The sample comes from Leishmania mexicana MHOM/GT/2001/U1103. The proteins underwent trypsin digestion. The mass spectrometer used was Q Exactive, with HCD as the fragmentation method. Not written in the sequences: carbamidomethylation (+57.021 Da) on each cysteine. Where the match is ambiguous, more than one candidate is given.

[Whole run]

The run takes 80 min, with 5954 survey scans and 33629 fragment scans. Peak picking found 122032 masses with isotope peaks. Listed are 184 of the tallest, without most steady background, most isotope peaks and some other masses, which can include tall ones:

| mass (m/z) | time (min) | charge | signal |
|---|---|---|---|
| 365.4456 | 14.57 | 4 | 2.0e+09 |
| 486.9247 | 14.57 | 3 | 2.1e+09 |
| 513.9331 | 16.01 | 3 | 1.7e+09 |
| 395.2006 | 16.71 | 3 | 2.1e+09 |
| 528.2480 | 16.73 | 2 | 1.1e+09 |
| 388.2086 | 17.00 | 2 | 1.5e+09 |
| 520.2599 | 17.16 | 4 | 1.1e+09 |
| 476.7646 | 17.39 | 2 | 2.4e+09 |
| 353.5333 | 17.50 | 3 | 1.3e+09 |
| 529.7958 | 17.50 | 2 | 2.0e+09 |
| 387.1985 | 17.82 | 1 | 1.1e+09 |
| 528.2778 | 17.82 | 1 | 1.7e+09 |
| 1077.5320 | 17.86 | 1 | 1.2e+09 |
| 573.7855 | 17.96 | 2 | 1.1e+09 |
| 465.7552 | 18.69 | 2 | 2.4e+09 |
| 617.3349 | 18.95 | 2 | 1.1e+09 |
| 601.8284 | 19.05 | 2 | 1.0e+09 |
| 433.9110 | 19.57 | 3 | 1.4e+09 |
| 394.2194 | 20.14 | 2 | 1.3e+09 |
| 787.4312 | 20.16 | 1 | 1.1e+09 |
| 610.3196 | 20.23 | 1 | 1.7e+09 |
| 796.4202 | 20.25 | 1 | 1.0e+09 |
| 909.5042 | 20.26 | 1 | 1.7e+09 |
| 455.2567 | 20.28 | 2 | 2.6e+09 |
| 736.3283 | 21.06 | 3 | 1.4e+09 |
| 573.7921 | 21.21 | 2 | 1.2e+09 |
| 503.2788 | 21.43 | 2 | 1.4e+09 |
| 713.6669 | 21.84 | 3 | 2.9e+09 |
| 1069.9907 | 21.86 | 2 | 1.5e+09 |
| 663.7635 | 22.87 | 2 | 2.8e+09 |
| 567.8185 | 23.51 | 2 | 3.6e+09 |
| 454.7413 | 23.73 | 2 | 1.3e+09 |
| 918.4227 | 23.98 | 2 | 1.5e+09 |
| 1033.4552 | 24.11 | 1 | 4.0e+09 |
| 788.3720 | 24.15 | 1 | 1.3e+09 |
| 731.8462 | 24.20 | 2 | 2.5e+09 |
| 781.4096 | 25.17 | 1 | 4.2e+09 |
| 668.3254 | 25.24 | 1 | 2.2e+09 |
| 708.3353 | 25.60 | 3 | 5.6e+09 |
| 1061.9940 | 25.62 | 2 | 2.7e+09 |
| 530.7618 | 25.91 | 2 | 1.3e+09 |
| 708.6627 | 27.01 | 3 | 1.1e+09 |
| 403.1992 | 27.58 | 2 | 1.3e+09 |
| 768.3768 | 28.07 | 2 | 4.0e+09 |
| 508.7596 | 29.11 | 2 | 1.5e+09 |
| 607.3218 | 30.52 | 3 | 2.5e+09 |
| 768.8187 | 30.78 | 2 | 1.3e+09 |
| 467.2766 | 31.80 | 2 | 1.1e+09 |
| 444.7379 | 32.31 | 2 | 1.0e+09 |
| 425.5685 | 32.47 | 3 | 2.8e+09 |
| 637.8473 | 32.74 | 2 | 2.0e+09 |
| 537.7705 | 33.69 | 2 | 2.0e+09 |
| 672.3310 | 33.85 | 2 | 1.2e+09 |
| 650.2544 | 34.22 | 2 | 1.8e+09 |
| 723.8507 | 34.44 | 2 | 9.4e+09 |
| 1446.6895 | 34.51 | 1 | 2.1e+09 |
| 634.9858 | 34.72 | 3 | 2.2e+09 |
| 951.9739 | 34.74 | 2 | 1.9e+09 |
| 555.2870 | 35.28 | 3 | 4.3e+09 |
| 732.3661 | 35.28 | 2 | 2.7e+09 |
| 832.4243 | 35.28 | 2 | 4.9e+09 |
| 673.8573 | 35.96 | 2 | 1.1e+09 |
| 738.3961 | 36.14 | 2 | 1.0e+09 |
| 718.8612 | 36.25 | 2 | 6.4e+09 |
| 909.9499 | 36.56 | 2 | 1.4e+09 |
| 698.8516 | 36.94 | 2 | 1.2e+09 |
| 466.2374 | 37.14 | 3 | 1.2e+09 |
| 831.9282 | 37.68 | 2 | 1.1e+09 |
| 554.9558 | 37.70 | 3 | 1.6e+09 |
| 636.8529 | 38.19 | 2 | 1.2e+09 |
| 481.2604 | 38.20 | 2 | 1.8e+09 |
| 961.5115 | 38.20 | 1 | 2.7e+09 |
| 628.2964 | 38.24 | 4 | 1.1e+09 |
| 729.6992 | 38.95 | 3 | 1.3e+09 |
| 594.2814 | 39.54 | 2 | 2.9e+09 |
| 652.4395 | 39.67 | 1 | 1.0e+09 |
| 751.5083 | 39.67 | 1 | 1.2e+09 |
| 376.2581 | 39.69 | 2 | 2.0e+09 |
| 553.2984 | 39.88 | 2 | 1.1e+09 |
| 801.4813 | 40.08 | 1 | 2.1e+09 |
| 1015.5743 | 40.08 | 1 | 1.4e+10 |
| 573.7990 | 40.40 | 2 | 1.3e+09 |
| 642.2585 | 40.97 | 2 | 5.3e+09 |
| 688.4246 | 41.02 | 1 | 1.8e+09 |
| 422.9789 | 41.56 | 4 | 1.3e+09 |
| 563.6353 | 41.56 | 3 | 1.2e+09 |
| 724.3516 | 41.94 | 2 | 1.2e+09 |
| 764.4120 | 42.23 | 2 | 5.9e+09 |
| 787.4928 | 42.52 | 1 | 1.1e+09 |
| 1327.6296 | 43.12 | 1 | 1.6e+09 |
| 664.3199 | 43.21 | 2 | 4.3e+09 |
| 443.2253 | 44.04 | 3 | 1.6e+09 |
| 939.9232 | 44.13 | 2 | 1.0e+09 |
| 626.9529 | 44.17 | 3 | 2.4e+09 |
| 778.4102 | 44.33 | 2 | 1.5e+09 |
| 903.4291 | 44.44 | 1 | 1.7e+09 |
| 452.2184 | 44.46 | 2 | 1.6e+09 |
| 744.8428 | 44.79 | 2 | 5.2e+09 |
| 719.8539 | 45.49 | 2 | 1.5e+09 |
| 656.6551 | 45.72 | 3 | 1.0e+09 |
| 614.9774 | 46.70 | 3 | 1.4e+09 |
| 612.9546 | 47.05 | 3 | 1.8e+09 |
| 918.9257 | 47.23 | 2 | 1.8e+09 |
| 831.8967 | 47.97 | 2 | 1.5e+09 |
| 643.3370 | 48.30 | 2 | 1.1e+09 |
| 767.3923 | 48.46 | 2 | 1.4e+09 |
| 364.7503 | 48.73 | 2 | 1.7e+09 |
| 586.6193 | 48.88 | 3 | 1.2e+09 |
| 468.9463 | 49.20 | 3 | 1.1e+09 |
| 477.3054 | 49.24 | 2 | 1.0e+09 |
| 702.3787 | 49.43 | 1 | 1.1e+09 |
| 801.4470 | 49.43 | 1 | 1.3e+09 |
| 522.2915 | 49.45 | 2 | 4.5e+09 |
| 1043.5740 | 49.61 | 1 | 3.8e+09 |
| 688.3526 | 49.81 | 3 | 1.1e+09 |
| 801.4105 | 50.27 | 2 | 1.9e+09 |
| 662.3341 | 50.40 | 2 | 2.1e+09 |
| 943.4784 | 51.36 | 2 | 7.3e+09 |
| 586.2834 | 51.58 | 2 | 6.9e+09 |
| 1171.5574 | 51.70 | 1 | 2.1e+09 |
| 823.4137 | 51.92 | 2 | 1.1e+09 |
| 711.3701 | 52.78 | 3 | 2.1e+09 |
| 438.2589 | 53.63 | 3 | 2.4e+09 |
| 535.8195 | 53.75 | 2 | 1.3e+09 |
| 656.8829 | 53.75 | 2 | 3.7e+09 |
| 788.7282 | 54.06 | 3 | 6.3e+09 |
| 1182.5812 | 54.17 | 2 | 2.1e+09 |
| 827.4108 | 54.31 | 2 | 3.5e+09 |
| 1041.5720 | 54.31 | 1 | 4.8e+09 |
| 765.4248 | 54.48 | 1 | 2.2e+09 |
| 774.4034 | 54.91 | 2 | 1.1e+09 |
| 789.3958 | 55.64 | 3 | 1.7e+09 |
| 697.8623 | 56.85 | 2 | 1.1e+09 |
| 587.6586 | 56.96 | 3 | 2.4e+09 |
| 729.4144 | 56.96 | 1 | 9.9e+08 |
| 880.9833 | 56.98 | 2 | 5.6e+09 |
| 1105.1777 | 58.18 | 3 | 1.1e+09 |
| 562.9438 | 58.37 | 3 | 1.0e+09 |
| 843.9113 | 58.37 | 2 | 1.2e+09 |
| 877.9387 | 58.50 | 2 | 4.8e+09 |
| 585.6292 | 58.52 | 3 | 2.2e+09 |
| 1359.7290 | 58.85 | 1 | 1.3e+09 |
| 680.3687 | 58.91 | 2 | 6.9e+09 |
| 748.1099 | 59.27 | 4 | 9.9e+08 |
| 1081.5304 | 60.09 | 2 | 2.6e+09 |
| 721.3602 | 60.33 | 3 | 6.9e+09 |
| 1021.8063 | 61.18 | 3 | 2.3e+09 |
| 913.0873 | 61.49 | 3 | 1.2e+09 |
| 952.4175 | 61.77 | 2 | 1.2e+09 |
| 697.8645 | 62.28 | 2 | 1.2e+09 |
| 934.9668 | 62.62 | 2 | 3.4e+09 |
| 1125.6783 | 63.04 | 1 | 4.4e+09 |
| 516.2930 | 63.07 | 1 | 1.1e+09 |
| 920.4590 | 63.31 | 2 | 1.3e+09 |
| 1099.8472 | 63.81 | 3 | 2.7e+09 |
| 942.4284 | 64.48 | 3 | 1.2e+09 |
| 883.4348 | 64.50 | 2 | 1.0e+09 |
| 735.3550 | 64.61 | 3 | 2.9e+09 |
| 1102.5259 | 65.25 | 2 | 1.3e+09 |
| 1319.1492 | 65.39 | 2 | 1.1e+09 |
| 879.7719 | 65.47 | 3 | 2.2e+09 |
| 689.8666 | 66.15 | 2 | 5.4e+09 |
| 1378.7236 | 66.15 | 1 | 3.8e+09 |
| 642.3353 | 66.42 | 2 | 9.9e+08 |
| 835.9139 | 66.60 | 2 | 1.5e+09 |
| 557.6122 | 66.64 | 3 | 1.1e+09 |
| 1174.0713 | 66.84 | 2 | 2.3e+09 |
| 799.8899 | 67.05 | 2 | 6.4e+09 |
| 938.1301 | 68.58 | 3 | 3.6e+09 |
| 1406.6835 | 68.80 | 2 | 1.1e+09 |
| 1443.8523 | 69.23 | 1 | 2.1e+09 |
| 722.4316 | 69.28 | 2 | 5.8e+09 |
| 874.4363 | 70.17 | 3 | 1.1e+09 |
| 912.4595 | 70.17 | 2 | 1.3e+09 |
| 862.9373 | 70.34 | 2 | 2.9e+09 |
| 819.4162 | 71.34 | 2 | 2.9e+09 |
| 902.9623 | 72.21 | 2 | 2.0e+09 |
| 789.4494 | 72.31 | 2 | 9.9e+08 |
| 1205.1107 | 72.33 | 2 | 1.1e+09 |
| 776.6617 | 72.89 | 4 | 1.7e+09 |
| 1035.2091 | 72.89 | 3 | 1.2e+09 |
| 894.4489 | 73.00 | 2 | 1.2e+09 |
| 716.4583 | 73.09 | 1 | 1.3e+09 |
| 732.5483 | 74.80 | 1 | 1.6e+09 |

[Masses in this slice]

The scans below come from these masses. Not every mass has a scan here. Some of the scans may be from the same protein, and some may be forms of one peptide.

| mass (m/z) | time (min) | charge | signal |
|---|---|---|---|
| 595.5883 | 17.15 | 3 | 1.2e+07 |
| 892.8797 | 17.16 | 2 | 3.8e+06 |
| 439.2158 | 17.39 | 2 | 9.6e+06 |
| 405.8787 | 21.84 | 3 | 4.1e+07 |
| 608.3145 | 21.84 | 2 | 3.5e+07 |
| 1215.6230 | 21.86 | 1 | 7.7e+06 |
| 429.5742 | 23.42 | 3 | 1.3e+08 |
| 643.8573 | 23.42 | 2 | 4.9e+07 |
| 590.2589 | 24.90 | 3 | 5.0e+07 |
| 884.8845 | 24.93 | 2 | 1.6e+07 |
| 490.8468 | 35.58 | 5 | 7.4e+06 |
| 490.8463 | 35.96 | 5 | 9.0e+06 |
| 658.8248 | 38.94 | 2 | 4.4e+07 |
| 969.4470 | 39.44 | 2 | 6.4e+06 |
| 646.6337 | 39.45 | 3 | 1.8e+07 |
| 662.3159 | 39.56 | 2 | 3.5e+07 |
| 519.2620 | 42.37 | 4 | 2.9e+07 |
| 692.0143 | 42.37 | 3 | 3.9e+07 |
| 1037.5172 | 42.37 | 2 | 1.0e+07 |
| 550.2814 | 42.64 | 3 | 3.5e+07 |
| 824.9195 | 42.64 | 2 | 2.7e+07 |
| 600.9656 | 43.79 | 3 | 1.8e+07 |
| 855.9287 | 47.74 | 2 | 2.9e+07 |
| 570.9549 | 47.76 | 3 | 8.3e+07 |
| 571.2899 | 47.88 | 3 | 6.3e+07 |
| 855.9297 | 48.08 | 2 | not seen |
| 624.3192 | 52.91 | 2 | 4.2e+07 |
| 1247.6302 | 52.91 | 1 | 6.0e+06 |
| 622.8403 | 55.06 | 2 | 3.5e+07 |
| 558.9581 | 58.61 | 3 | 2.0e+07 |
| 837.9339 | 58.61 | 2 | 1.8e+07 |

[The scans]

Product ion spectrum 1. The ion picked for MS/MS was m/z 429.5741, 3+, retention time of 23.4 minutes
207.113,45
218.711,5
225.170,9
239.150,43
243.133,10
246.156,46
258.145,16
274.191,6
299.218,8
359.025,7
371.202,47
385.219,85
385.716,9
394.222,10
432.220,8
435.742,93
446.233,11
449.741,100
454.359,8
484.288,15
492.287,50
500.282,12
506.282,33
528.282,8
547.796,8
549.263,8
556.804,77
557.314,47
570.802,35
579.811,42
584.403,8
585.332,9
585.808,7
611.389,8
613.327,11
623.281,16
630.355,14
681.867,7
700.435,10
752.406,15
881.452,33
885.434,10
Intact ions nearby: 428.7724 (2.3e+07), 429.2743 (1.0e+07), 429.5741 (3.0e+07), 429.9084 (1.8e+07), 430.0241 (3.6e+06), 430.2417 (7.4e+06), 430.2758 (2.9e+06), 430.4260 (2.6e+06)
Peaks accounted for: 371.202 = b3 +VRD, 484.288 = b4 +L, 613.327 = b5 +E, 385.219 = b6++ +R, 449.741 = b7++ +E, 506.282 = b8++ +L, 570.802 = b9++ +E, 258.145 = y2-H2O, 585.808 = y9-NH3++, 239.150 = b2-NH3, 752.406 = b6-NH3, 881.452 = b7-NH3, 585.332 = a5, 243.133 = LE internal
Proposed sequence: VRDLERELEK
ID confidence: 99%
Protein: Paraflagellar rod component par4 (LMXM_05_0040, E9AKA8)

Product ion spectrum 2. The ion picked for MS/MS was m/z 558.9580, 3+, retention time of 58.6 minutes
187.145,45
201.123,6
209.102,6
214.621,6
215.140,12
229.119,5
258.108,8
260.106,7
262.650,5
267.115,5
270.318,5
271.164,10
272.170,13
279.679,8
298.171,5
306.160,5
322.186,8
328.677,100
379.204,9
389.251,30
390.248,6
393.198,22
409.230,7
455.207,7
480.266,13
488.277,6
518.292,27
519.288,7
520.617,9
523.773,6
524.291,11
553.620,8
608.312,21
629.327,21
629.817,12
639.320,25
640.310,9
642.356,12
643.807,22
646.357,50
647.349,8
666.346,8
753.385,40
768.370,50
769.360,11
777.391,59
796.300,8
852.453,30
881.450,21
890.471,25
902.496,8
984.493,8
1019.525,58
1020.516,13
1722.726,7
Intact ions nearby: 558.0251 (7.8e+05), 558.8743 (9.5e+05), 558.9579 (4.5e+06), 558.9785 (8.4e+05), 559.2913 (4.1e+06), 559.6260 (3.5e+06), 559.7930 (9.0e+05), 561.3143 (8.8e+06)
Peaks accounted for: 389.251 = y3 +LTR, 518.292 = y4 +E, 646.357 = y5 +Q, 777.391 = y6 +M, 890.471 = y7 +I, 1019.525 = y8 +E, 520.617 = y12+++, 214.621 = b3++ +DRR, 271.164 = b4++ +I, 328.677 = b5++ +D, 393.198 = b6++ +E, 643.807 = b10++, 629.327 = y5-NH3, 524.291 = b4-NH3, 262.650 = b4-NH3++, 639.320 = b5-NH3, 768.370 = b6-NH3, 881.450 = b7-NH3, 187.145 = LT-CO internal, 201.123 = ID-CO internal, 215.140 = LT internal, 229.119 = ID internal, 258.108 = QE internal, 260.106 = MQ internal
Proposed sequence: DRRIDEIMQELTR
ID confidence: 99%
Protein: Paraflagellar rod component par4 (LMXM_05_0040, E9AKA8)

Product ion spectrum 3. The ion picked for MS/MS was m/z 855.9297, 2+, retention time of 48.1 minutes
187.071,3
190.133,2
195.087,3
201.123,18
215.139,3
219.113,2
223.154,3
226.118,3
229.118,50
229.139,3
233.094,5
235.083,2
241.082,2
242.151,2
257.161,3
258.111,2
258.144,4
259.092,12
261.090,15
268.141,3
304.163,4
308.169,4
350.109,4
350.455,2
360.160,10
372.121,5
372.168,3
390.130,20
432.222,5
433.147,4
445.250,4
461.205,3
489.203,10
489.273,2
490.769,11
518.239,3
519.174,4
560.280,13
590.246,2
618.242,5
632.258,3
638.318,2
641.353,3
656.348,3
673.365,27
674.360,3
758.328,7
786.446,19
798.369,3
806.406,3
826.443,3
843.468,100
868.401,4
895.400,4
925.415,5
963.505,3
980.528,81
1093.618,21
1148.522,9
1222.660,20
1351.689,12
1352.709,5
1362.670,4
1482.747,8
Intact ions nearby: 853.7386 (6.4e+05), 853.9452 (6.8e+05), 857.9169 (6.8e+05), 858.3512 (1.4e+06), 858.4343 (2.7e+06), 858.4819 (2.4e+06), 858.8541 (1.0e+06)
Peaks accounted for: 304.163 = y2 +ER, 432.222 = y3 +Q, 560.280 = y4 +Q, 673.365 = y5 +L, 786.446 = y6 +I, 843.468 = y7 +G, 980.528 = y8 +H, 490.769 = y8++, 1093.618 = y9 +L, 1222.660 = y10 +E, 1351.689 = y11 +E, 1482.747 = y12 +M, 806.406 = y13++ +E, 229.118 = b2 +VE, 360.160 = b3 +M, 489.203 = b4 +E, 618.242 = b5 +E, 868.401 = b7 +LH, 925.415 = b8 +G, 656.348 = y5-NH3, 826.443 = y7-NH3, 963.505 = y8-NH3, 201.123 = a2, 461.205 = a4, 195.087 = HG internal, 233.094 = EM-CO internal, 241.082 = EE-H2O internal, 242.151 = LQ internal, 258.111 = QE internal, 259.092 = EE internal, 261.090 = EM internal, 519.174 = EMEE internal
Proposed sequence: VEMEELHGILQQER
ID confidence: 99%
Protein: Paraflagellar rod component par4 (LMXM_05_0040, E9AKA8)

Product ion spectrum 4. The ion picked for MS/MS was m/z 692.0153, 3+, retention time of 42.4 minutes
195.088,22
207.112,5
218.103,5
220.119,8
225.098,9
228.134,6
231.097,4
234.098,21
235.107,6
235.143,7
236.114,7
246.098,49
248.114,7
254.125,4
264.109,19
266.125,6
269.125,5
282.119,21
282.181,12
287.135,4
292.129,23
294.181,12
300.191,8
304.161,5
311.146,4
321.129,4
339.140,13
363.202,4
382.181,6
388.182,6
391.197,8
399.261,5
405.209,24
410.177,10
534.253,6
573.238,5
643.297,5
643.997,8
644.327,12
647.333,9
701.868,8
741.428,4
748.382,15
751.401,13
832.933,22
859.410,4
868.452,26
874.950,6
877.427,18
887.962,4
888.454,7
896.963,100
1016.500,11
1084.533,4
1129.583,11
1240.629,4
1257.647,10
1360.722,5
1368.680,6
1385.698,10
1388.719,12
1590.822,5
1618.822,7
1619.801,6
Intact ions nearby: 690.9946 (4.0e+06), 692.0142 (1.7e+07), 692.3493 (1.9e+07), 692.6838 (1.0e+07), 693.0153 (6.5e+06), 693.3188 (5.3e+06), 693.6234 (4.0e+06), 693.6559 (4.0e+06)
Peaks accounted for: 304.161 = y2 +ER, 405.209 = y3 +T, 534.253 = y4 +E, 647.333 = y5 +L, 748.382 = y6 +T, 877.427 = y7 +E, 701.868 = y11++, 751.401 = y12++ +V, 832.933 = y13++ +Y, 868.452 = y14++ +A, 896.963 = y15++ +G, 643.997 = y16+++ +H, 282.119 = b3 +GSH, 339.140 = b4 +G, 410.177 = b5 +A, 573.238 = b6 +Y, 287.135 = y2-NH3, 388.182 = y3-NH3, 859.410 = y7-H2O, 1016.500 = y8-NH3, 1129.583 = y9-NH3, 1257.647 = y10-NH3, 1385.698 = y11-NH3, 887.962 = y15-H2O++, 888.454 = y15-NH3++, 264.109 = b3-H2O, 321.129 = b4-H2O, 254.125 = a3, 311.146 = a4, 382.181 = a5, 195.088 = HG internal, 207.112 = AY-CO internal, 225.098 = SH internal, 228.134 = VQ internal, 231.097 = ET internal, 235.107 = AY internal, 266.125 = HGA internal, 292.129 = GAY internal, 391.197 = YVQ internal, 644.327 = y16+++ 13C
Proposed sequence: GSHGAYVQQLRETLETER
ID confidence: 99%
Protein: Paraflagellar rod component par4 (LMXM_05_0040, E9AKA8)

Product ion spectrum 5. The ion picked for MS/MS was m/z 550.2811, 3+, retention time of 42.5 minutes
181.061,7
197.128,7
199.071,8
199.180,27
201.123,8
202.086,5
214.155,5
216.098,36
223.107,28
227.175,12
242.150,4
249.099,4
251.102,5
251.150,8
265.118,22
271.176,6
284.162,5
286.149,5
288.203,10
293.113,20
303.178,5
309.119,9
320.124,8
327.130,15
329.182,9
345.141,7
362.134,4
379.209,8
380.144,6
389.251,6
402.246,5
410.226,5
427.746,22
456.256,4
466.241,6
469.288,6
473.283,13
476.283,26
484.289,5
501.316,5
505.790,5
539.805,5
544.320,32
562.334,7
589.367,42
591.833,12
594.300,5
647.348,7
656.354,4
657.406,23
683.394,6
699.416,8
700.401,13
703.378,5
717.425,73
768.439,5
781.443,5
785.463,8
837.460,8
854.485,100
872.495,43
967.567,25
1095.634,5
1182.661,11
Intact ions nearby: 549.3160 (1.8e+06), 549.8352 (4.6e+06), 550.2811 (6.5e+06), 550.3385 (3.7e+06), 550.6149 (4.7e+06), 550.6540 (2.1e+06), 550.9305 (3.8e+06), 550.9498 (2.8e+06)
Peaks accounted for: 288.203 = y2 +LR, 389.251 = y3 +T, 476.283 = y4 +S, 589.367 = y5 +L, 717.425 = y6 +Q, 854.485 = y7 +H, 427.746 = y7++, 967.567 = y8 +I, 484.289 = y8++, 1095.634 = y9 +Q, 1182.661 = y10 +S, 591.833 = y10++, 656.354 = y11++ +E, 271.176 = y2-NH3, 699.416 = y6-H2O, 700.401 = y6-NH3, 837.460 = y7-NH3, 539.805 = y9-NH3++, 647.348 = y11-H2O++, 320.124 = b3-H2O, 201.123 = LS internal, 214.155 = QI-CO internal, 216.098 = SQ internal, 223.107 = SY-CO internal, 242.150 = QI internal, 251.102 = SY internal, 251.150 = IH internal, 265.118 = YE-CO internal, 293.113 = YE internal, 327.130 = ESQ-H2O internal, 329.182 = SQI internal, 345.141 = ESQ internal, 362.134 = SYE-H2O internal, 379.209 = QIH internal, 380.144 = SYE internal, 466.241 = SQIH internal
Proposed sequence: SSYESQIHQLSTLR
ID confidence: 99%
Protein: Paraflagellar rod component par4 (LMXM_05_0040, E9AKA8)

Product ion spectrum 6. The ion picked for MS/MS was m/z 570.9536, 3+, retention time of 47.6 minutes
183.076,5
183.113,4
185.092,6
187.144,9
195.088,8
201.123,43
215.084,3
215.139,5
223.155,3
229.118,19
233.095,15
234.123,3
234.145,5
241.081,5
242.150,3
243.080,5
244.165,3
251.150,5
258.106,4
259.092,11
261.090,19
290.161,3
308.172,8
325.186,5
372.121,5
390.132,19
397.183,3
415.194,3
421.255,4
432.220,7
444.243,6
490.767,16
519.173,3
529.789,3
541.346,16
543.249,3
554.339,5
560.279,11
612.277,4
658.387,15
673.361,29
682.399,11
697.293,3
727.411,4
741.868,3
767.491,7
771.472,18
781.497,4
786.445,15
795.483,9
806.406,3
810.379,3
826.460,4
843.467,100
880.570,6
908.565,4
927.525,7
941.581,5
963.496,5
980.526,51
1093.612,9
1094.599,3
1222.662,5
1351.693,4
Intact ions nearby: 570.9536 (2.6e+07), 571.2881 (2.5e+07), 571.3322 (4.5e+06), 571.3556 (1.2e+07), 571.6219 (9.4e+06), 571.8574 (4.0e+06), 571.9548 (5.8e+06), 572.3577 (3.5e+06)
The same neutral mass as scan 3, at another charge and at about the same time. Shared peaks include that scan's y5, y6, y7, y8, y8++, y9, y10 and y11.
Peaks accounted for: 432.220 = y3 +QER, 560.279 = y4 +Q, 673.361 = y5 +L, 786.445 = y6 +I, 843.467 = y7 +G, 980.526 = y8 +H, 490.767 = y8++, 1093.612 = y9 +L, 1222.662 = y10 +E, 1351.693 = y11 +E, 741.868 = y12++ +M, 229.118 = b2 +VE, 415.194 = y3-NH3, 543.249 = y4-NH3, 963.496 = y8-NH3, 201.123 = a2, 195.088 = HG internal, 223.155 = LH-CO internal, 233.095 = EM-CO internal, 241.081 = EE-H2O internal, 242.150 = LQ internal, 243.080 = EM-H2O internal, 251.150 = LH internal, 258.106 = QE internal, 259.092 = EE internal, 261.090 = EM internal, 308.172 = LHG internal, 372.121 = EME-H2O internal, 390.132 = EME internal, 421.255 = LHGI internal, 519.173 = EMEE internal
Proposed sequence: VEMEELHGILQQER
ID confidence: 99%
Protein: Paraflagellar rod component par4 (LMXM_05_0040, E9AKA8)
Looks chimeric with: RNAVLQLLSK (2+, m/z 571.36): 234.145 = y2, 554.339 = b5, 682.399 = b6, 795.483 = b7, 908.565 = b8

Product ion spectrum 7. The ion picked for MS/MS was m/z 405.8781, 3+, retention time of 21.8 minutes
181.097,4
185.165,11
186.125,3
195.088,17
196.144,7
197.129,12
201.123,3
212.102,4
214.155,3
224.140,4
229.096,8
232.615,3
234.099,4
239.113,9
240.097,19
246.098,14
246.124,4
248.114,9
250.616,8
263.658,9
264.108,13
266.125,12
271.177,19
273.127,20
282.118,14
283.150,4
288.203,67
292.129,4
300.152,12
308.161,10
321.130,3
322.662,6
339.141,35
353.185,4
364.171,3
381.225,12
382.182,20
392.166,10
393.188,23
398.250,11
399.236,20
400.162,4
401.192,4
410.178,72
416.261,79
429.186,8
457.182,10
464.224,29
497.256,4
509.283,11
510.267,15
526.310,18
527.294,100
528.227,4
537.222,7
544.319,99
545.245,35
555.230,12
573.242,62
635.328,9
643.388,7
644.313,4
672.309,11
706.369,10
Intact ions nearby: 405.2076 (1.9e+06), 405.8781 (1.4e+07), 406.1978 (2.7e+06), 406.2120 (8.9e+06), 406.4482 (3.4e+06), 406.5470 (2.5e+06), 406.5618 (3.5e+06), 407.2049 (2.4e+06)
Relative to scan 4, this peptide measures about 858.41 Da lighter. Recurring here: scan 4's b3, b4, b5 and b6.
Peaks accounted for: 288.203 = y2 +LR, 416.261 = y3 +Q, 544.319 = y4 +Q, 643.388 = y5 +V, 282.118 = b3 +GSH, 339.141 = b4 +G, 410.178 = b5 +A, 573.242 = b6 +Y, 672.309 = b7 +V, 271.177 = y2-NH3, 398.250 = y3-H2O, 399.236 = y3-NH3, 526.310 = y4-H2O, 527.294 = y4-NH3, 264.108 = b3-H2O, 321.130 = b4-H2O, 392.166 = b5-H2O, 555.230 = b6-H2O, 382.182 = a5, 545.245 = a6, 644.313 = a7, 195.088 = HG internal, 266.125 = HGA internal, 292.129 = GAY internal, 429.186 = HGAY internal
Proposed sequence: GSHGAYVQQLR
ID confidence: 99%
Protein: Paraflagellar rod component par4 (LMXM_05_0040, E9AKA8)

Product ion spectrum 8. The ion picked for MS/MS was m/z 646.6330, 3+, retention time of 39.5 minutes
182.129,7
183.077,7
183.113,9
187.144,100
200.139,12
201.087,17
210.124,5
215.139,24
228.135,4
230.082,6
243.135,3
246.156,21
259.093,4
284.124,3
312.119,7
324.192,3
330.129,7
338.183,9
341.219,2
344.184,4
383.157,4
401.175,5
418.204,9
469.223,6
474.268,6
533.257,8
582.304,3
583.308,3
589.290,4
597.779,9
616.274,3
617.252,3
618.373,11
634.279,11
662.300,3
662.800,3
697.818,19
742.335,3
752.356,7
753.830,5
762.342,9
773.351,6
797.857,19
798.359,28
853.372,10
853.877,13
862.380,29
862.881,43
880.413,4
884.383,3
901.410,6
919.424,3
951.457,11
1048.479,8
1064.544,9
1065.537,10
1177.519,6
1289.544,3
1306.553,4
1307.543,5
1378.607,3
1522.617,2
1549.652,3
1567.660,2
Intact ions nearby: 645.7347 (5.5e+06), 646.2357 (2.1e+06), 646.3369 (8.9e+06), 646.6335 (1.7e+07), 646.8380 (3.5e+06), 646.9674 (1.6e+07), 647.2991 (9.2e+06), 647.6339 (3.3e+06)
Peaks accounted for: 418.204 = y3 +NER, 634.279 = y5 +SE, 533.257 = y8++ +FQR, 597.779 = y9++ +E, 662.300 = y10++ +E, 697.818 = y11++ +A, 762.342 = y12++ +E, 797.857 = y13++ +A, 862.380 = y14++ +E, 215.139 = b2 +TL, 344.184 = b3 +E, 401.175 = y3-NH3, 616.274 = y5-H2O, 617.252 = y5-NH3, 773.351 = y6-NH3, 901.410 = y7-NH3, 1048.479 = y8-NH3, 1177.519 = y9-NH3, 753.830 = y12-NH3++, 853.372 = y14-H2O++, 187.144 = a2, 183.077 = EA-H2O internal, 201.087 = EA internal, 243.135 = LE internal, 259.093 = EE internal, 312.119 = EAE-H2O internal, 330.129 = EAE internal, 662.800 = y10++ 13C, 798.359 = y13++ 13C, 853.877 = y14-H2O++ 13C, 862.881 = y14++ 13C
Proposed sequence: TLEAEAEEFQRSENER
ID confidence: 99%
Protein: Paraflagellar rod component par4 (LMXM_05_0040, E9AKA8)

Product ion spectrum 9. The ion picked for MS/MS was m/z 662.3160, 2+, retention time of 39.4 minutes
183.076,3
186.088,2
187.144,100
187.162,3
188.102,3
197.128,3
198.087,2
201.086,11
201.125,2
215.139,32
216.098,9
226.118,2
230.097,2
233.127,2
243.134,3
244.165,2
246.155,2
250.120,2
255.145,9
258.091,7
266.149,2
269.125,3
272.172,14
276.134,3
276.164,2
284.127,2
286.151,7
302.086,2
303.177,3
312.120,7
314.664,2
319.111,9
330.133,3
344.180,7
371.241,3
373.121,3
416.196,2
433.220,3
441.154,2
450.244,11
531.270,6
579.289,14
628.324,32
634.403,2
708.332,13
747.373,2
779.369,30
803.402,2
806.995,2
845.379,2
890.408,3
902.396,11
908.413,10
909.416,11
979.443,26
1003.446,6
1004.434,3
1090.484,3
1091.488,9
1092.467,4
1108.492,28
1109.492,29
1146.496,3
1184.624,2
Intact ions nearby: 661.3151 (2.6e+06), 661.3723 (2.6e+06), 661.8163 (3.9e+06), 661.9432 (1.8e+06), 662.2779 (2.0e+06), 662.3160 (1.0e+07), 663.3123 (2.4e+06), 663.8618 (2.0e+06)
Peaks accounted for: 303.177 = y2 +QR, 450.244 = y3 +F, 579.289 = y4 +E, 708.332 = y5 +E, 779.369 = y6 +A, 908.413 = y7 +E, 979.443 = y8 +A, 1108.492 = y9 +E, 215.139 = b2 +TL, 344.180 = b3 +E, 286.151 = y2-NH3, 433.220 = y3-NH3, 890.408 = y7-H2O, 1090.484 = y9-H2O, 197.128 = b2-H2O, 187.144 = a2, 183.076 = EA-H2O internal, 201.086 = EA internal, 243.134 = LE internal, 276.134 = FQ internal, 909.416 = y7 13C, 1091.488 = y9-H2O 13C, 1109.492 = y9 13C
Proposed sequence: TLEAEAEEFQR selected as M+1
ID confidence: 99%
Protein: Paraflagellar rod component par4 (LMXM_05_0040, E9AKA8)

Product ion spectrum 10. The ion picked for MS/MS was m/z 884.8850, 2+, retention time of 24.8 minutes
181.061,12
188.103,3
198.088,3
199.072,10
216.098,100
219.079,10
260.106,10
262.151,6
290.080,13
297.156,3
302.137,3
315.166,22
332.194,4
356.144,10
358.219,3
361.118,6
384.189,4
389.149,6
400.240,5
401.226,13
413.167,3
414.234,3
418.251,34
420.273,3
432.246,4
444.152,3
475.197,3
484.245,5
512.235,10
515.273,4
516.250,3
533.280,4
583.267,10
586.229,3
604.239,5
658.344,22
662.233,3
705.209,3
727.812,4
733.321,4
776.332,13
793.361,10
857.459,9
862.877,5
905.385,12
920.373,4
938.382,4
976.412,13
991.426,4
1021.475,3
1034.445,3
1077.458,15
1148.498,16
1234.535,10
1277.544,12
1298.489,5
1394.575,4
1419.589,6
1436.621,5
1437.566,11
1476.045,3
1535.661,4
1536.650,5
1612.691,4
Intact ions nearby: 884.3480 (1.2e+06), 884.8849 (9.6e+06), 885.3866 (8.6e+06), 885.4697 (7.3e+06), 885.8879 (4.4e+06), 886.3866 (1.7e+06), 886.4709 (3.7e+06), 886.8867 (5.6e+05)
Peaks accounted for: 418.251 = y3 +SRR, 533.280 = y4 +D, 793.361 = y6 +ME, 583.267 = y10++, 216.098 = b2 +SQ, 315.166 = b3 +V, 475.197 = b4 +C, 604.239 = b5 +E, 776.332 = b7 +AT, 976.412 = b9 +AE, 400.240 = y3-H2O, 401.226 = y3-NH3, 515.273 = y4-H2O, 516.250 = y4-NH3, 905.385 = y7-NH3, 1077.458 = y9-NH3, 1148.498 = y10-NH3, 1277.544 = y11-NH3, 1437.566 = y12-NH3, 1535.661 = y13-H2O, 1536.650 = y13-NH3, 198.088 = b2-H2O, 199.072 = b2-NH3, 297.156 = b3-H2O, 586.229 = b5-H2O, 188.103 = a2, 260.106 = VC internal, 290.080 = CE internal, 302.137 = EAT internal, 361.118 = CEA internal, 389.149 = VCE internal
Proposed sequence: SQVCEATAEMEDSRR
ID confidence: 99%
Protein: Paraflagellar rod component par4 (LMXM_05_0040, E9AKA8)

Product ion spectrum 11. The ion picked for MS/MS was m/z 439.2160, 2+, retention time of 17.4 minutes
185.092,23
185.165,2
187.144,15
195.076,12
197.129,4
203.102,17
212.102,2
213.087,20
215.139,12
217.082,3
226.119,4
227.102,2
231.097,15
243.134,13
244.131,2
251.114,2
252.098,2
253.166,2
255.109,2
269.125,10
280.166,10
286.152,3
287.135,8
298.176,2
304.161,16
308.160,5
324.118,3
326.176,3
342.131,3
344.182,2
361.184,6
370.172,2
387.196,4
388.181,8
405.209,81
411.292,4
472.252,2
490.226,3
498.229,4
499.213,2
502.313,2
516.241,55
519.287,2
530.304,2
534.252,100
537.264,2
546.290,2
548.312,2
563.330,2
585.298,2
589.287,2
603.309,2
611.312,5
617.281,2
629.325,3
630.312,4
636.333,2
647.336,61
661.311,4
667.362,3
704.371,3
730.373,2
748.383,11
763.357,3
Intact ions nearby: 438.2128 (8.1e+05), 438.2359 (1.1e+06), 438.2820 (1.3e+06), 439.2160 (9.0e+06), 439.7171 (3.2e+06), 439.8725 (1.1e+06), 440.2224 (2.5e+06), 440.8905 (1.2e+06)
Against scan 4, the neutral mass is about 1196.61 Da lighter. Shared peaks include scan 4's y2, y3, y4, y5 and y6.
Peaks accounted for: 304.161 = y2 +ER, 405.209 = y3 +T, 534.252 = y4 +E, 647.336 = y5 +L, 748.383 = y6 +T, 231.097 = b2 +ET, 344.182 = b3 +L, 286.152 = y2-H2O, 287.135 = y2-NH3, 387.196 = y3-H2O, 388.181 = y3-NH3, 516.241 = y4-H2O, 629.325 = y5-H2O, 630.312 = y5-NH3, 730.373 = y6-H2O, 213.087 = b2-H2O, 203.102 = a2, 187.144 = TL-CO internal, 197.129 = TL-H2O internal, 215.139 = TL internal, 243.134 = LE internal
Proposed sequence: ETLETER
ID confidence: 99%
Protein: Paraflagellar rod component par4 (LMXM_05_0040, E9AKA8)

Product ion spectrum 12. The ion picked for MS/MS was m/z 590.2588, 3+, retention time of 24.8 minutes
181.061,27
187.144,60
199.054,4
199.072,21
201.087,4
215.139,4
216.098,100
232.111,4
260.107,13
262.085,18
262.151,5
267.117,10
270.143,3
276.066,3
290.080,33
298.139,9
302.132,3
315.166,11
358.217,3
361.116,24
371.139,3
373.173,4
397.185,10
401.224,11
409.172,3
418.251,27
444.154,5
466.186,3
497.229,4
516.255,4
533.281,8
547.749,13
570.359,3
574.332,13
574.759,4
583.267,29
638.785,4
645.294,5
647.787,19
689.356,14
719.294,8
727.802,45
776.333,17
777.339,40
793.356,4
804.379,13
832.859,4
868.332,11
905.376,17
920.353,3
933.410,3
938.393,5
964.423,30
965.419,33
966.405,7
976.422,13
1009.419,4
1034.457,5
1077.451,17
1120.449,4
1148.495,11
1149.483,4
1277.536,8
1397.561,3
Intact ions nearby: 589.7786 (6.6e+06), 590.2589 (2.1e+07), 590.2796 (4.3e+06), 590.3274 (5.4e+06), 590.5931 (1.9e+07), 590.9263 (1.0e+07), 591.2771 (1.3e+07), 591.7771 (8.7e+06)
Same neutral mass as scan 10, in a different charge state and at about the same time. Shared peaks include that scan's b2, b3, b7, y3, y4, y6 and y10++.
Peaks accounted for: 418.251 = y3 +SRR, 533.281 = y4 +D, 793.356 = y6 +ME, 397.185 = y6++, 497.229 = y8++ +AE, 547.749 = y9++ +T, 583.267 = y10++ +A, 647.787 = y11++ +E, 727.802 = y12++ +C, 777.339 = y13++ +V, 216.098 = b2 +SQ, 315.166 = b3 +V, 776.333 = b7, 401.224 = y3-NH3, 516.255 = y4-NH3, 645.294 = y5-NH3, 905.376 = y7-NH3, 1077.451 = y9-NH3, 1148.495 = y10-NH3, 574.759 = y10-NH3++, 1277.536 = y11-NH3, 638.785 = y11-H2O++, 719.294 = y12-NH3++, 832.859 = y14-NH3++, 199.072 = b2-NH3, 298.139 = b3-NH3, 201.087 = EA internal, 232.111 = VC-CO internal, 260.107 = VC internal, 262.085 = CE-CO internal, 290.080 = CE internal, 302.132 = EAT internal, 361.116 = CEA internal, 373.173 = EATA internal
Proposed sequence: SQVCEATAEMEDSRR
ID confidence: 99%
Protein: Paraflagellar rod component par4 (LMXM_05_0040, E9AKA8)

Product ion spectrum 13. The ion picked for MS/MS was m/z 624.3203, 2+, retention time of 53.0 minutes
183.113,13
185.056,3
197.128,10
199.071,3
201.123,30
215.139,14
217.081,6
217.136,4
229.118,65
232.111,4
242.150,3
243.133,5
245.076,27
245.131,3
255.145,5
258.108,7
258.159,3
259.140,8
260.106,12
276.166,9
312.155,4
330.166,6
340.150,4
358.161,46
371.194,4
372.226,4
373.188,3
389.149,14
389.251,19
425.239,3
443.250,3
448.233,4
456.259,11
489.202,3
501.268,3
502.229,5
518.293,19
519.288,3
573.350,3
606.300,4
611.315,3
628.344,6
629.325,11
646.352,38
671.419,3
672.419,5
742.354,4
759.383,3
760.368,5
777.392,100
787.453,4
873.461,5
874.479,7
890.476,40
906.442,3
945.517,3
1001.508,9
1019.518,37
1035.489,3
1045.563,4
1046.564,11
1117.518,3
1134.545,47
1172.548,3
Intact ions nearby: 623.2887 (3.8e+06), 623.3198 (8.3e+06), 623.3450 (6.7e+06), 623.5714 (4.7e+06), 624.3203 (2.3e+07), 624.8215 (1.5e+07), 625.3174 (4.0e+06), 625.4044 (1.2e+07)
Relative to scan 2, this peptide measures about 427.23 Da lighter. Shared peaks include that scan's y3, y4, y5, y6, y7 and y8.
Peaks accounted for: 276.166 = y2 +TR, 389.251 = y3 +L, 518.293 = y4 +E, 646.352 = y5 +Q, 777.392 = y6 +M, 890.476 = y7 +I, 1019.518 = y8 +E, 1134.545 = y9 +D, 229.118 = b2 +ID, 358.161 = b3 +E, 258.159 = y2-H2O, 259.140 = y2-NH3, 372.226 = y3-NH3, 501.268 = y4-NH3, 628.344 = y5-H2O, 629.325 = y5-NH3, 759.383 = y6-H2O, 760.368 = y6-NH3, 1001.508 = y8-H2O, 1117.518 = y9-NH3, 340.150 = b3-H2O, 201.123 = a2, 330.166 = a3, 197.128 = LT-H2O internal, 215.139 = LT internal, 217.081 = DE-CO internal, 217.136 = IM-CO internal, 232.111 = MQ-CO internal, 243.133 = EI internal, 245.076 = DE internal, 245.131 = IM internal, 258.108 = QE internal, 260.106 = MQ internal, 371.194 = QEL internal, 373.188 = IMQ internal, 389.149 = MQE internal, 489.202 = DEIM internal, 502.229 = EIMQ internal
Proposed sequence: IDEIMQELTR
ID confidence: 99%
Protein: Paraflagellar rod component par4 (LMXM_05_0040, E9AKA8)

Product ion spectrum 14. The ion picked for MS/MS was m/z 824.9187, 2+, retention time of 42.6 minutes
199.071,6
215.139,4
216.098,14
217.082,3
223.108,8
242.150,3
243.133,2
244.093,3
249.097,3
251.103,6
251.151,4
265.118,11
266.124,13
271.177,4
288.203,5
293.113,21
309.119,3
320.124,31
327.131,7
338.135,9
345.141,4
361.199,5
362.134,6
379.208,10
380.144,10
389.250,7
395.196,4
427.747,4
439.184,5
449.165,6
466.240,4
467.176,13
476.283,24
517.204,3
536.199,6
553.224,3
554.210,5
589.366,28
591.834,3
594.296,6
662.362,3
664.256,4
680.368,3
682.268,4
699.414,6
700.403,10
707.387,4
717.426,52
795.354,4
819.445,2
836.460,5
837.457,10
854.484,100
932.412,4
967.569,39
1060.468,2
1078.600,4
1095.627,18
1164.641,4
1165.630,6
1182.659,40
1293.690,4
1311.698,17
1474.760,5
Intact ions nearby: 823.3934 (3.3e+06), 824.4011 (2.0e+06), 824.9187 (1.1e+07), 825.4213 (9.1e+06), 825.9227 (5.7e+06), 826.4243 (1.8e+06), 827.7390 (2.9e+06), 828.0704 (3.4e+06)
Same neutral mass as scan 5, at another charge and at about the same time. Recurring here: scan 5's y5, y6, y7, y7++, y8, y9, y10 and y10++.
Peaks accounted for: 288.203 = y2 +LR, 389.250 = y3 +T, 476.283 = y4 +S, 589.366 = y5 +L, 717.426 = y6 +Q, 854.484 = y7 +H, 427.747 = y7++, 967.569 = y8 +I, 1095.627 = y9 +Q, 1182.659 = y10 +S, 591.834 = y10++, 1311.698 = y11 +E, 1474.760 = y12 +Y, 338.135 = b3 +SSY, 467.176 = b4 +E, 554.210 = b5 +S, 682.268 = b6 +Q, 795.354 = b7 +I, 932.412 = b8 +H, 1060.468 = b9 +Q, 271.177 = y2-NH3, 699.414 = y6-H2O, 700.403 = y6-NH3, 837.457 = y7-NH3, 1078.600 = y9-NH3, 1164.641 = y10-H2O, 1165.630 = y10-NH3, 1293.690 = y11-H2O, 320.124 = b3-H2O, 449.165 = b4-H2O, 536.199 = b5-H2O, 664.256 = b6-H2O, 439.184 = a4, 199.071 = ES-H2O internal, 215.139 = TL internal, 216.098 = SQ internal, 217.082 = ES internal, 223.108 = SY-CO internal, 242.150 = QI internal, 251.103 = SY internal, 251.151 = IH internal, 265.118 = YE-CO internal, 266.124 = HQ internal, 293.113 = YE internal, 327.131 = ESQ-H2O internal, 345.141 = ESQ internal, 362.134 = SYE-H2O internal, 379.208 = QIH internal, 380.144 = SYE internal, 466.240 = SQIH internal
Proposed sequence: SSYESQIHQLSTLR
ID confidence: 99%
Protein: Paraflagellar rod component par4 (LMXM_05_0040, E9AKA8)

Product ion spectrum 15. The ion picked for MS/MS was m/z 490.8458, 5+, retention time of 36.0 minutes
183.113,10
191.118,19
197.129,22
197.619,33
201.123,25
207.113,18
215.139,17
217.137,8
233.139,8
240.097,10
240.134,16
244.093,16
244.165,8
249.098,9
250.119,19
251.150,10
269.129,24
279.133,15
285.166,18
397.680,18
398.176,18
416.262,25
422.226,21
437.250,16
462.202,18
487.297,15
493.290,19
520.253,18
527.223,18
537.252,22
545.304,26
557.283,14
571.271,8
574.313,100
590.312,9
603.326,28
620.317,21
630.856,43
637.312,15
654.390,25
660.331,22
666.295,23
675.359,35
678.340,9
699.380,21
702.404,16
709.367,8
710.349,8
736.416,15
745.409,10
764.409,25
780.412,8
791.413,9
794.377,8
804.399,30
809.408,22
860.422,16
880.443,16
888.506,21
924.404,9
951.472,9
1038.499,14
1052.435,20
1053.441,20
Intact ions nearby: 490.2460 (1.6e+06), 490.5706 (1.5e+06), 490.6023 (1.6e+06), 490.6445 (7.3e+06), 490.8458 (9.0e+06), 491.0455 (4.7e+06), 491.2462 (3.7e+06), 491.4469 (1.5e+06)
Peaks accounted for: 416.262 = y3 +QLR, 545.304 = y4 +E, 660.331 = y5 +D, 574.313 = y9++, 630.856 = y10++ +I, 699.380 = y11++ +H, 285.166 = b2 +RQ, 422.226 = b3 +H, 537.252 = b4 +D, 269.129 = b4++, 666.295 = b5 +E, 397.680 = b6++ +Q, 462.202 = b7++ +E, 1052.435 = b8 +E, 1053.441 = b8 13C
Proposed sequence: RQHDEQEEHIAFLRDEQLR selected as M+1
ID confidence: 99%
Protein: Paraflagellar rod component par4 (LMXM_05_0040, E9AKA8)

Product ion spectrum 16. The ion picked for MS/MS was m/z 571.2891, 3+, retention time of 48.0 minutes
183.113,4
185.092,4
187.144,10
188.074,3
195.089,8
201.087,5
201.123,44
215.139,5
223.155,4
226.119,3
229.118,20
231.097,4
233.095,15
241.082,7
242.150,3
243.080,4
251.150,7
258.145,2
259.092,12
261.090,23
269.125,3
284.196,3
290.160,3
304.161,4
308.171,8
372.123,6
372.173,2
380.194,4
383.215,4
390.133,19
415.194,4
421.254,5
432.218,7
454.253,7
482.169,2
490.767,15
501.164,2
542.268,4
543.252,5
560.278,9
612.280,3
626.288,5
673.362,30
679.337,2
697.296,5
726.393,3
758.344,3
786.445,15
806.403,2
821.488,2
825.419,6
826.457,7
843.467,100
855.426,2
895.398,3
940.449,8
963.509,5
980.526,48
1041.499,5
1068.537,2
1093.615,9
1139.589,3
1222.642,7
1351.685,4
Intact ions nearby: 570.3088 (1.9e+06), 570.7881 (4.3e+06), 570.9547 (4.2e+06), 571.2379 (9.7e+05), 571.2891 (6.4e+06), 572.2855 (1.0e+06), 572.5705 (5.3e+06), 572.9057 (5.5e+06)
Peaks accounted for: 304.161 = y2 +ER, 432.218 = y3 +Q, 560.278 = y4 +Q, 673.362 = y5 +L, 786.445 = y6 +I, 843.467 = y7 +G, 980.526 = y8 +H, 490.767 = y8++, 1093.615 = y9 +L, 1222.642 = y10 +E, 1351.685 = y11 +E, 229.118 = b2 +VE, 415.194 = y3-NH3, 542.268 = y4-H2O, 543.252 = y4-NH3, 963.509 = y8-NH3, 201.123 = a2, 195.089 = HG internal, 223.155 = LH-CO internal, 231.097 = EE-CO internal, 233.095 = EM-CO internal, 241.082 = EE-H2O internal, 242.150 = LQ internal, 243.080 = EM-H2O internal, 251.150 = LH internal, 259.092 = EE internal, 261.090 = EM internal, 284.196 = GIL internal, 308.171 = LHG internal, 372.123 = EME-H2O internal, 372.173 = EEL internal, 380.194 = ELH internal, 390.133 = EME internal, 421.254 = LHGI internal
Proposed sequence: VEMEELHGILQQER selected as M+1
ID confidence: 99%
Protein: Paraflagellar rod component par4 (LMXM_05_0040, E9AKA8)

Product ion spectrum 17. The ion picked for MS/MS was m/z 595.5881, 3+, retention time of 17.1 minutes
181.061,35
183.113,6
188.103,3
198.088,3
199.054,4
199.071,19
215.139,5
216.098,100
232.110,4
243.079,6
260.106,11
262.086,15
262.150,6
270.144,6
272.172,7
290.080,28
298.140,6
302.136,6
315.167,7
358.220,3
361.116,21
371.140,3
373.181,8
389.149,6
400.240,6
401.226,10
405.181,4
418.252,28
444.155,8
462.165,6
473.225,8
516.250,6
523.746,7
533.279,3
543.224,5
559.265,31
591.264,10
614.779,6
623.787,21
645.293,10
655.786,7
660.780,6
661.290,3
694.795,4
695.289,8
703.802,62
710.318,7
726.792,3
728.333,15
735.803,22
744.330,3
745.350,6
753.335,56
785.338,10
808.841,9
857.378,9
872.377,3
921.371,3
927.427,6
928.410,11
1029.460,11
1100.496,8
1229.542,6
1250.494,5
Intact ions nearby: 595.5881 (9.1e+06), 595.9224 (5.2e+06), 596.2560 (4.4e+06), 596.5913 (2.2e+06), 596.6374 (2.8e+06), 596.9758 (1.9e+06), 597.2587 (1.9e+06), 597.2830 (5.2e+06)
Relative to scan 10, the neutral mass is about 15.99 Da heavier. Recurring here: that scan's b2, b3, y3 and y4. Shifted by that mass, divided by the ion's charge: that scan's y10++ to 591.264.
Peaks accounted for: 418.252 = y3 +SRR, 533.279 = y4 +D, 405.181 = y6++ +M(ox)E, 591.264 = y10++, 655.786 = y11++ +E, 735.803 = y12++ +C, 785.338 = y13++ +V, 216.098 = b2 +SQ, 315.167 = b3 +V, 400.240 = y3-H2O, 401.226 = y3-NH3, 516.250 = y4-NH3, 645.293 = y5-NH3, 373.181 = y6-CH4SO++, 921.371 = y7-NH3, 559.265 = y10-CH4SO++, 623.787 = y11-CH4SO++, 703.802 = y12-CH4SO++, 726.792 = y12-H2O++, 753.335 = y13-CH4SO++, 198.088 = b2-H2O, 199.071 = b2-NH3, 298.140 = b3-NH3, 188.103 = a2, 302.136 = EAT internal, 361.116 = CEA internal, 371.140 = VCE-H2O internal, 389.149 = VCE internal, 462.165 = CEAT internal
Proposed sequence: SQVCEATAEM(ox)EDSRR
ID confidence: 99%
Protein: Paraflagellar rod component par4 (LMXM_05_0040, E9AKA8)

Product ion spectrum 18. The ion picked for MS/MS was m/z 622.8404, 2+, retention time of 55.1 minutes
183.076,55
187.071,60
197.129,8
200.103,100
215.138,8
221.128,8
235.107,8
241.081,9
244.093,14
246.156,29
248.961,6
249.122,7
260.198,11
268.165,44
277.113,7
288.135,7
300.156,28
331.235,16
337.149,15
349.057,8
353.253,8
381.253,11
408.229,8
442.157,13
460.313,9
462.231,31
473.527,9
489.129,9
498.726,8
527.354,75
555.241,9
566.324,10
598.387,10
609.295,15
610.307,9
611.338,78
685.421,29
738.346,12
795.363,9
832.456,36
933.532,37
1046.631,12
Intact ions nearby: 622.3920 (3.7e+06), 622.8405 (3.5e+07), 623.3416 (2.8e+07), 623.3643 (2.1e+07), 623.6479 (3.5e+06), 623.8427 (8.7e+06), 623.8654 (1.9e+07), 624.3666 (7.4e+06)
Peaks accounted for: 260.198 = y2 +LK, 460.313 = y4 +SL, 187.071 = b2 +DA, 300.156 = b3 +L
Proposed sequence: DALLNEESLLK
ID confidence: 99%
Protein: Paraflagellar rod component par4 (LMXM_05_0040, E9AKA8)

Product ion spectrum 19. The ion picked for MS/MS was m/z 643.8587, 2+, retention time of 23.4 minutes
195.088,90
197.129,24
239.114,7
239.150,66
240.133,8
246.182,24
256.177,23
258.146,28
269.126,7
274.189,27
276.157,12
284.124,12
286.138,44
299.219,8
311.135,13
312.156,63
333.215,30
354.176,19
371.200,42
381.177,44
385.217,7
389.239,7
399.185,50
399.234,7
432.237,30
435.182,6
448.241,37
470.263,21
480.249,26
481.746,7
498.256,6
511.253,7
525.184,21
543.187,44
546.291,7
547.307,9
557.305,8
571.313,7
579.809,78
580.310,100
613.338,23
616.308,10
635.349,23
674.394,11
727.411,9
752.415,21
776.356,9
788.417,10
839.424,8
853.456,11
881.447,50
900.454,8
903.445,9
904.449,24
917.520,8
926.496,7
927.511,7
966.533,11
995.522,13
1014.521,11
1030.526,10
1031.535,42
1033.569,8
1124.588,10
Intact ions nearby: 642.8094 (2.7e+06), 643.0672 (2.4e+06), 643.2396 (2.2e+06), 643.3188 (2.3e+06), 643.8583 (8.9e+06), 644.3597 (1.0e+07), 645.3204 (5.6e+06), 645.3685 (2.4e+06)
The same neutral mass as scan 1, at another charge and at about the same time. The peaks in common include scan 1's b3, b5 and b6++.
Peaks accounted for: 276.157 = y2 +EK, 389.239 = y3 +L, 674.394 = y5 +RE, 1031.535 = y8 +DLE, 256.177 = b2 +VR, 371.200 = b3 +D, 613.338 = b5 +LE, 385.217 = b6++ +R, 258.146 = y2-H2O, 1014.521 = y8-NH3, 239.150 = b2-NH3, 354.176 = b3-NH3, 752.415 = b6-NH3, 881.447 = b7-NH3, 635.349 = p-NH3++, 399.234 = LER internal
Proposed sequence: VRDLERELEK
ID confidence: 99%
Protein: Paraflagellar rod component par4 (LMXM_05_0040, E9AKA8)

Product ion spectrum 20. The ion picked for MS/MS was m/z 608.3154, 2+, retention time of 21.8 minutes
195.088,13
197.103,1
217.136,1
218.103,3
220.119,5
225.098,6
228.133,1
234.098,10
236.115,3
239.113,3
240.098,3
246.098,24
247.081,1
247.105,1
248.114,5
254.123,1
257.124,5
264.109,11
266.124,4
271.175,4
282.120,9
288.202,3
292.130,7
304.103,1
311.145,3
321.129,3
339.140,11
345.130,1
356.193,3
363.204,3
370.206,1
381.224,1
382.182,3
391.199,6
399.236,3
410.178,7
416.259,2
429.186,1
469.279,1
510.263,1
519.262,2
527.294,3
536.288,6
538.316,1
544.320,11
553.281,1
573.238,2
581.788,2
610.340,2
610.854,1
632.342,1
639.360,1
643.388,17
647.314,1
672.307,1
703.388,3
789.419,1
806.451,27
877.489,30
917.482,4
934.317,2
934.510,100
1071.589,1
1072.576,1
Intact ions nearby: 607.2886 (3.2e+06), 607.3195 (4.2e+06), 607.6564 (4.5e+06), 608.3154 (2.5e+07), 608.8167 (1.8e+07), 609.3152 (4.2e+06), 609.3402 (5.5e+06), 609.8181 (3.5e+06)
The same neutral mass as scan 7, at another charge and at about the same time. Recurring here: that scan's b4, b5, b6, b7, y2, y3, y4 and y5.
Peaks accounted for: 288.202 = y2 +LR, 416.259 = y3 +Q, 544.320 = y4 +Q, 643.388 = y5 +V, 806.451 = y6 +Y, 877.489 = y7 +A, 934.510 = y8 +G, 536.288 = y9++ +H, 282.120 = b3 +GSH, 339.140 = b4 +G, 410.178 = b5 +A, 573.238 = b6 +Y, 672.307 = b7 +V, 271.175 = y2-NH3, 399.236 = y3-NH3, 527.294 = y4-NH3, 789.419 = y6-NH3, 917.482 = y8-NH3, 264.109 = b3-H2O, 321.129 = b4-H2O, 254.123 = a3, 311.145 = a4, 382.182 = a5, 195.088 = HG internal, 197.103 = SH-CO internal, 225.098 = SH internal, 228.133 = VQ internal, 257.124 = QQ internal, 266.124 = HGA internal, 292.130 = GAY internal, 356.193 = VQQ internal, 370.206 = QQL internal, 391.199 = YVQ internal, 429.186 = HGAY internal, 469.279 = VQQL internal
Proposed sequence: GSHGAYVQQLR
ID confidence: 99%
Protein: Paraflagellar rod component par4 (LMXM_05_0040, E9AKA8)

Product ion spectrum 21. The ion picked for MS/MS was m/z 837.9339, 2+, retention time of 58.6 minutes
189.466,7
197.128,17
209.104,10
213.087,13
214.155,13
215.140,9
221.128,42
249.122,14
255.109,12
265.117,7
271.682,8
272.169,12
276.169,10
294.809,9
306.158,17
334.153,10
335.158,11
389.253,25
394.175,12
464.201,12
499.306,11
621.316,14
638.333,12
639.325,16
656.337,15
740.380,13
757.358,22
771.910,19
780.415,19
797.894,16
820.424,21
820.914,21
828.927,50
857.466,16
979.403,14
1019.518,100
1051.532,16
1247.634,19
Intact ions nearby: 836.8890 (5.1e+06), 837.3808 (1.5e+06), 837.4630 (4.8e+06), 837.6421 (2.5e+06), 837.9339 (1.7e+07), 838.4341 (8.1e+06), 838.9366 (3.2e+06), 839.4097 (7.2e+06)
Compared with scan 13, the neutral mass is about 427.23 Da heavier. Shared peaks include that scan's y2, y3 and y8. Moved by the same mass: scan 13's b2 to 656.337 (b5 here).
Peaks accounted for: 276.169 = y2 +TR, 389.253 = y3 +L, 1019.518 = y8, 1247.634 = y10 +ID, 780.415 = y12++ +RR, 656.337 = b5, 771.910 = y12-NH3++, 255.109 = b2-NH3, 638.333 = b5-H2O, 639.325 = b5-NH3, 828.927 = p-H2O++, 197.128 = LT-H2O internal, 215.140 = LT internal
Proposed sequence: DRRIDEIMQELTR
ID confidence: 90%
Protein: Paraflagellar rod component par4 (LMXM_05_0040, E9AKA8)

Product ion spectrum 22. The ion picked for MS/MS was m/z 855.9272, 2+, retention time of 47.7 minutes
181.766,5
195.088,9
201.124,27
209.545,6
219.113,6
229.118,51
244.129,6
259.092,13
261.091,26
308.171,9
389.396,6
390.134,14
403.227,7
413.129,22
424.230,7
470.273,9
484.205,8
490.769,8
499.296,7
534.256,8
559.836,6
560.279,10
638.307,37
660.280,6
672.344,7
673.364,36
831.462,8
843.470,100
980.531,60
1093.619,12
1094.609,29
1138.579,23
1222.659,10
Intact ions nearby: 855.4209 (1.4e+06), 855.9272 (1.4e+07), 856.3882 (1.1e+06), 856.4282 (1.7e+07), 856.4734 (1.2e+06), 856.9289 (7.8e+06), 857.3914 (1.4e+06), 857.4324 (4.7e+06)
Same neutral mass as scan 6, in a different charge state and at about the same time. Shared peaks include scan 6's b2, y4, y5, y7, y8, y8++, y9 and y10.
Peaks accounted for: 560.279 = y4, 673.364 = y5 +L, 843.470 = y7 +GI, 980.531 = y8 +H, 490.769 = y8++, 1093.619 = y9 +L, 1222.659 = y10 +E, 229.118 = b2 +VE, 201.124 = a2, 195.088 = HG internal, 259.092 = EE internal, 261.091 = EM internal, 308.171 = LHG internal, 390.134 = EME internal
Proposed sequence: VEMEELHGILQQER
ID confidence: 99%
Protein: Paraflagellar rod component par4 (LMXM_05_0040, E9AKA8)

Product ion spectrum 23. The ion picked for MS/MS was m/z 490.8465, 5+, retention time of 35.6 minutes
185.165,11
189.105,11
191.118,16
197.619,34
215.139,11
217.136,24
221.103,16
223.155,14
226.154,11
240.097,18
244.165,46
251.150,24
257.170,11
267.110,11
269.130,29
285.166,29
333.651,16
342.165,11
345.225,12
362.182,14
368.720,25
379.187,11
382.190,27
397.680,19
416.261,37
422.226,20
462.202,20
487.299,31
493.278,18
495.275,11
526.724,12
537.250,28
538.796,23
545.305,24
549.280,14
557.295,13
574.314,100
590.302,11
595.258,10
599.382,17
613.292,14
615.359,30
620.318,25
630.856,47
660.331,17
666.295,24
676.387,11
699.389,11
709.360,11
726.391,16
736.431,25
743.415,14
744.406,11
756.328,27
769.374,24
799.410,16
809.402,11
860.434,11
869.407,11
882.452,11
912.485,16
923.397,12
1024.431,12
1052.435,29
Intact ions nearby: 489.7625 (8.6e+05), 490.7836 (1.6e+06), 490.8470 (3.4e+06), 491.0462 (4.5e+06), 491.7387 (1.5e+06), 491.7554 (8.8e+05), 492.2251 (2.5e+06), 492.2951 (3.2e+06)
Peaks accounted for: 416.261 = y3 +QLR, 545.305 = y4 +E, 660.331 = y5 +D, 538.796 = y8++ +FLR, 574.314 = y9++ +A, 630.856 = y10++ +I, 699.389 = y11++ +H, 285.166 = b2 +RQ, 422.226 = b3 +H, 537.250 = b4 +D, 269.130 = b4++, 666.295 = b5 +E, 333.651 = b5++, 397.680 = b6++ +Q, 923.397 = b7 +E, 462.202 = b7++, 1052.435 = b8 +E, 526.724 = b8++, 595.258 = b9++ +H, 799.410 = y6-NH3, 912.485 = y7-NH3, 257.170 = a2, 223.155 = HI-CO internal, 251.150 = HI internal, 267.110 = EH internal
Proposed sequence: RQHDEQEEHIAFLRDEQLR selected as M+1
ID confidence: 99%
Protein: Paraflagellar rod component par4 (LMXM_05_0040, E9AKA8)

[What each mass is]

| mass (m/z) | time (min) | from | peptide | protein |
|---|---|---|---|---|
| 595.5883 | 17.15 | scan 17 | SQVCEATAEM(ox)EDSRR | Paraflagellar rod component par4 (E9AKA8) |
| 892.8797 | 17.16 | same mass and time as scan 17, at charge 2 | SQVCEATAEM(ox)EDSRR | Paraflagellar rod component par4 (E9AKA8) |
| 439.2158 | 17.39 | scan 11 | ETLETER | Paraflagellar rod component par4 (E9AKA8) |
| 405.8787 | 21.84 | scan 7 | GSHGAYVQQLR | Paraflagellar rod component par4 (E9AKA8) |
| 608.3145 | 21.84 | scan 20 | GSHGAYVQQLR | Paraflagellar rod component par4 (E9AKA8) |
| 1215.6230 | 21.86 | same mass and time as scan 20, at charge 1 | GSHGAYVQQLR | Paraflagellar rod component par4 (E9AKA8) |
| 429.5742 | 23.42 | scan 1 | VRDLERELEK | Paraflagellar rod component par4 (E9AKA8) |
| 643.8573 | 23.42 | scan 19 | VRDLERELEK | Paraflagellar rod component par4 (E9AKA8) |
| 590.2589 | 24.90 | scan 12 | SQVCEATAEMEDSRR | Paraflagellar rod component par4 (E9AKA8) |
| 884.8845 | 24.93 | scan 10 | SQVCEATAEMEDSRR | Paraflagellar rod component par4 (E9AKA8) |
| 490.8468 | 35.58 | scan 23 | RQHDEQEEHIAFLRDEQLR selected as M+1 | Paraflagellar rod component par4 (E9AKA8) |
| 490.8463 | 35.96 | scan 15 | RQHDEQEEHIAFLRDEQLR selected as M+1 | Paraflagellar rod component par4 (E9AKA8) |
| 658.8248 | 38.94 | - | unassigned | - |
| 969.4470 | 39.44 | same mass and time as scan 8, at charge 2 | TLEAEAEEFQRSENER | Paraflagellar rod component par4 (E9AKA8) |
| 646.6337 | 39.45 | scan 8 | TLEAEAEEFQRSENER | Paraflagellar rod component par4 (E9AKA8) |
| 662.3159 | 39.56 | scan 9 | TLEAEAEEFQR selected as M+1 | Paraflagellar rod component par4 (E9AKA8) |
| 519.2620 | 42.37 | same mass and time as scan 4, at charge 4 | GSHGAYVQQLRETLETER | Paraflagellar rod component par4 (E9AKA8) |
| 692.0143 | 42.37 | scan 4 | GSHGAYVQQLRETLETER | Paraflagellar rod component par4 (E9AKA8) |
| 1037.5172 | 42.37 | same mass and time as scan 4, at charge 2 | GSHGAYVQQLRETLETER | Paraflagellar rod component par4 (E9AKA8) |
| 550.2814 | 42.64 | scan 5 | SSYESQIHQLSTLR | Paraflagellar rod component par4 (E9AKA8) |
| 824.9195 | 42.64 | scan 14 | SSYESQIHQLSTLR | Paraflagellar rod component par4 (E9AKA8) |
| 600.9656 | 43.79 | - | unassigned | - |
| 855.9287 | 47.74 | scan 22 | VEMEELHGILQQER | Paraflagellar rod component par4 (E9AKA8) |
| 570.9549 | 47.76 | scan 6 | VEMEELHGILQQER | Paraflagellar rod component par4 (E9AKA8) |
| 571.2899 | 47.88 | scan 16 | VEMEELHGILQQER selected as M+1 | Paraflagellar rod component par4 (E9AKA8) |
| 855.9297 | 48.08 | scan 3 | VEMEELHGILQQER | Paraflagellar rod component par4 (E9AKA8) |
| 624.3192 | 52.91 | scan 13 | IDEIMQELTR | Paraflagellar rod component par4 (E9AKA8) |
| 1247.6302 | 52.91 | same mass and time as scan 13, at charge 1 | IDEIMQELTR | Paraflagellar rod component par4 (E9AKA8) |
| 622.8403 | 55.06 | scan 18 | DALLNEESLLK | Paraflagellar rod component par4 (E9AKA8) |
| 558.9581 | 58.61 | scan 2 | DRRIDEIMQELTR | Paraflagellar rod component par4 (E9AKA8) |
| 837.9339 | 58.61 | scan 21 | DRRIDEIMQELTR | Paraflagellar rod component par4 (E9AKA8) |

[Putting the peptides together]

- Scans 1, 2, 3, 4, 5, 6, 7, 8, 9, 10, 11, 12, 13, 14, 15, 16, 17, 18, 19, 20, 21, 22 and 23: 13 peptides of Paraflagellar rod component par4 (LMXM_05_0040, E9AKA8). These scans cover residues 28-62, 68-80, 90-146, 158-172 and 192-201 of its 581 residues.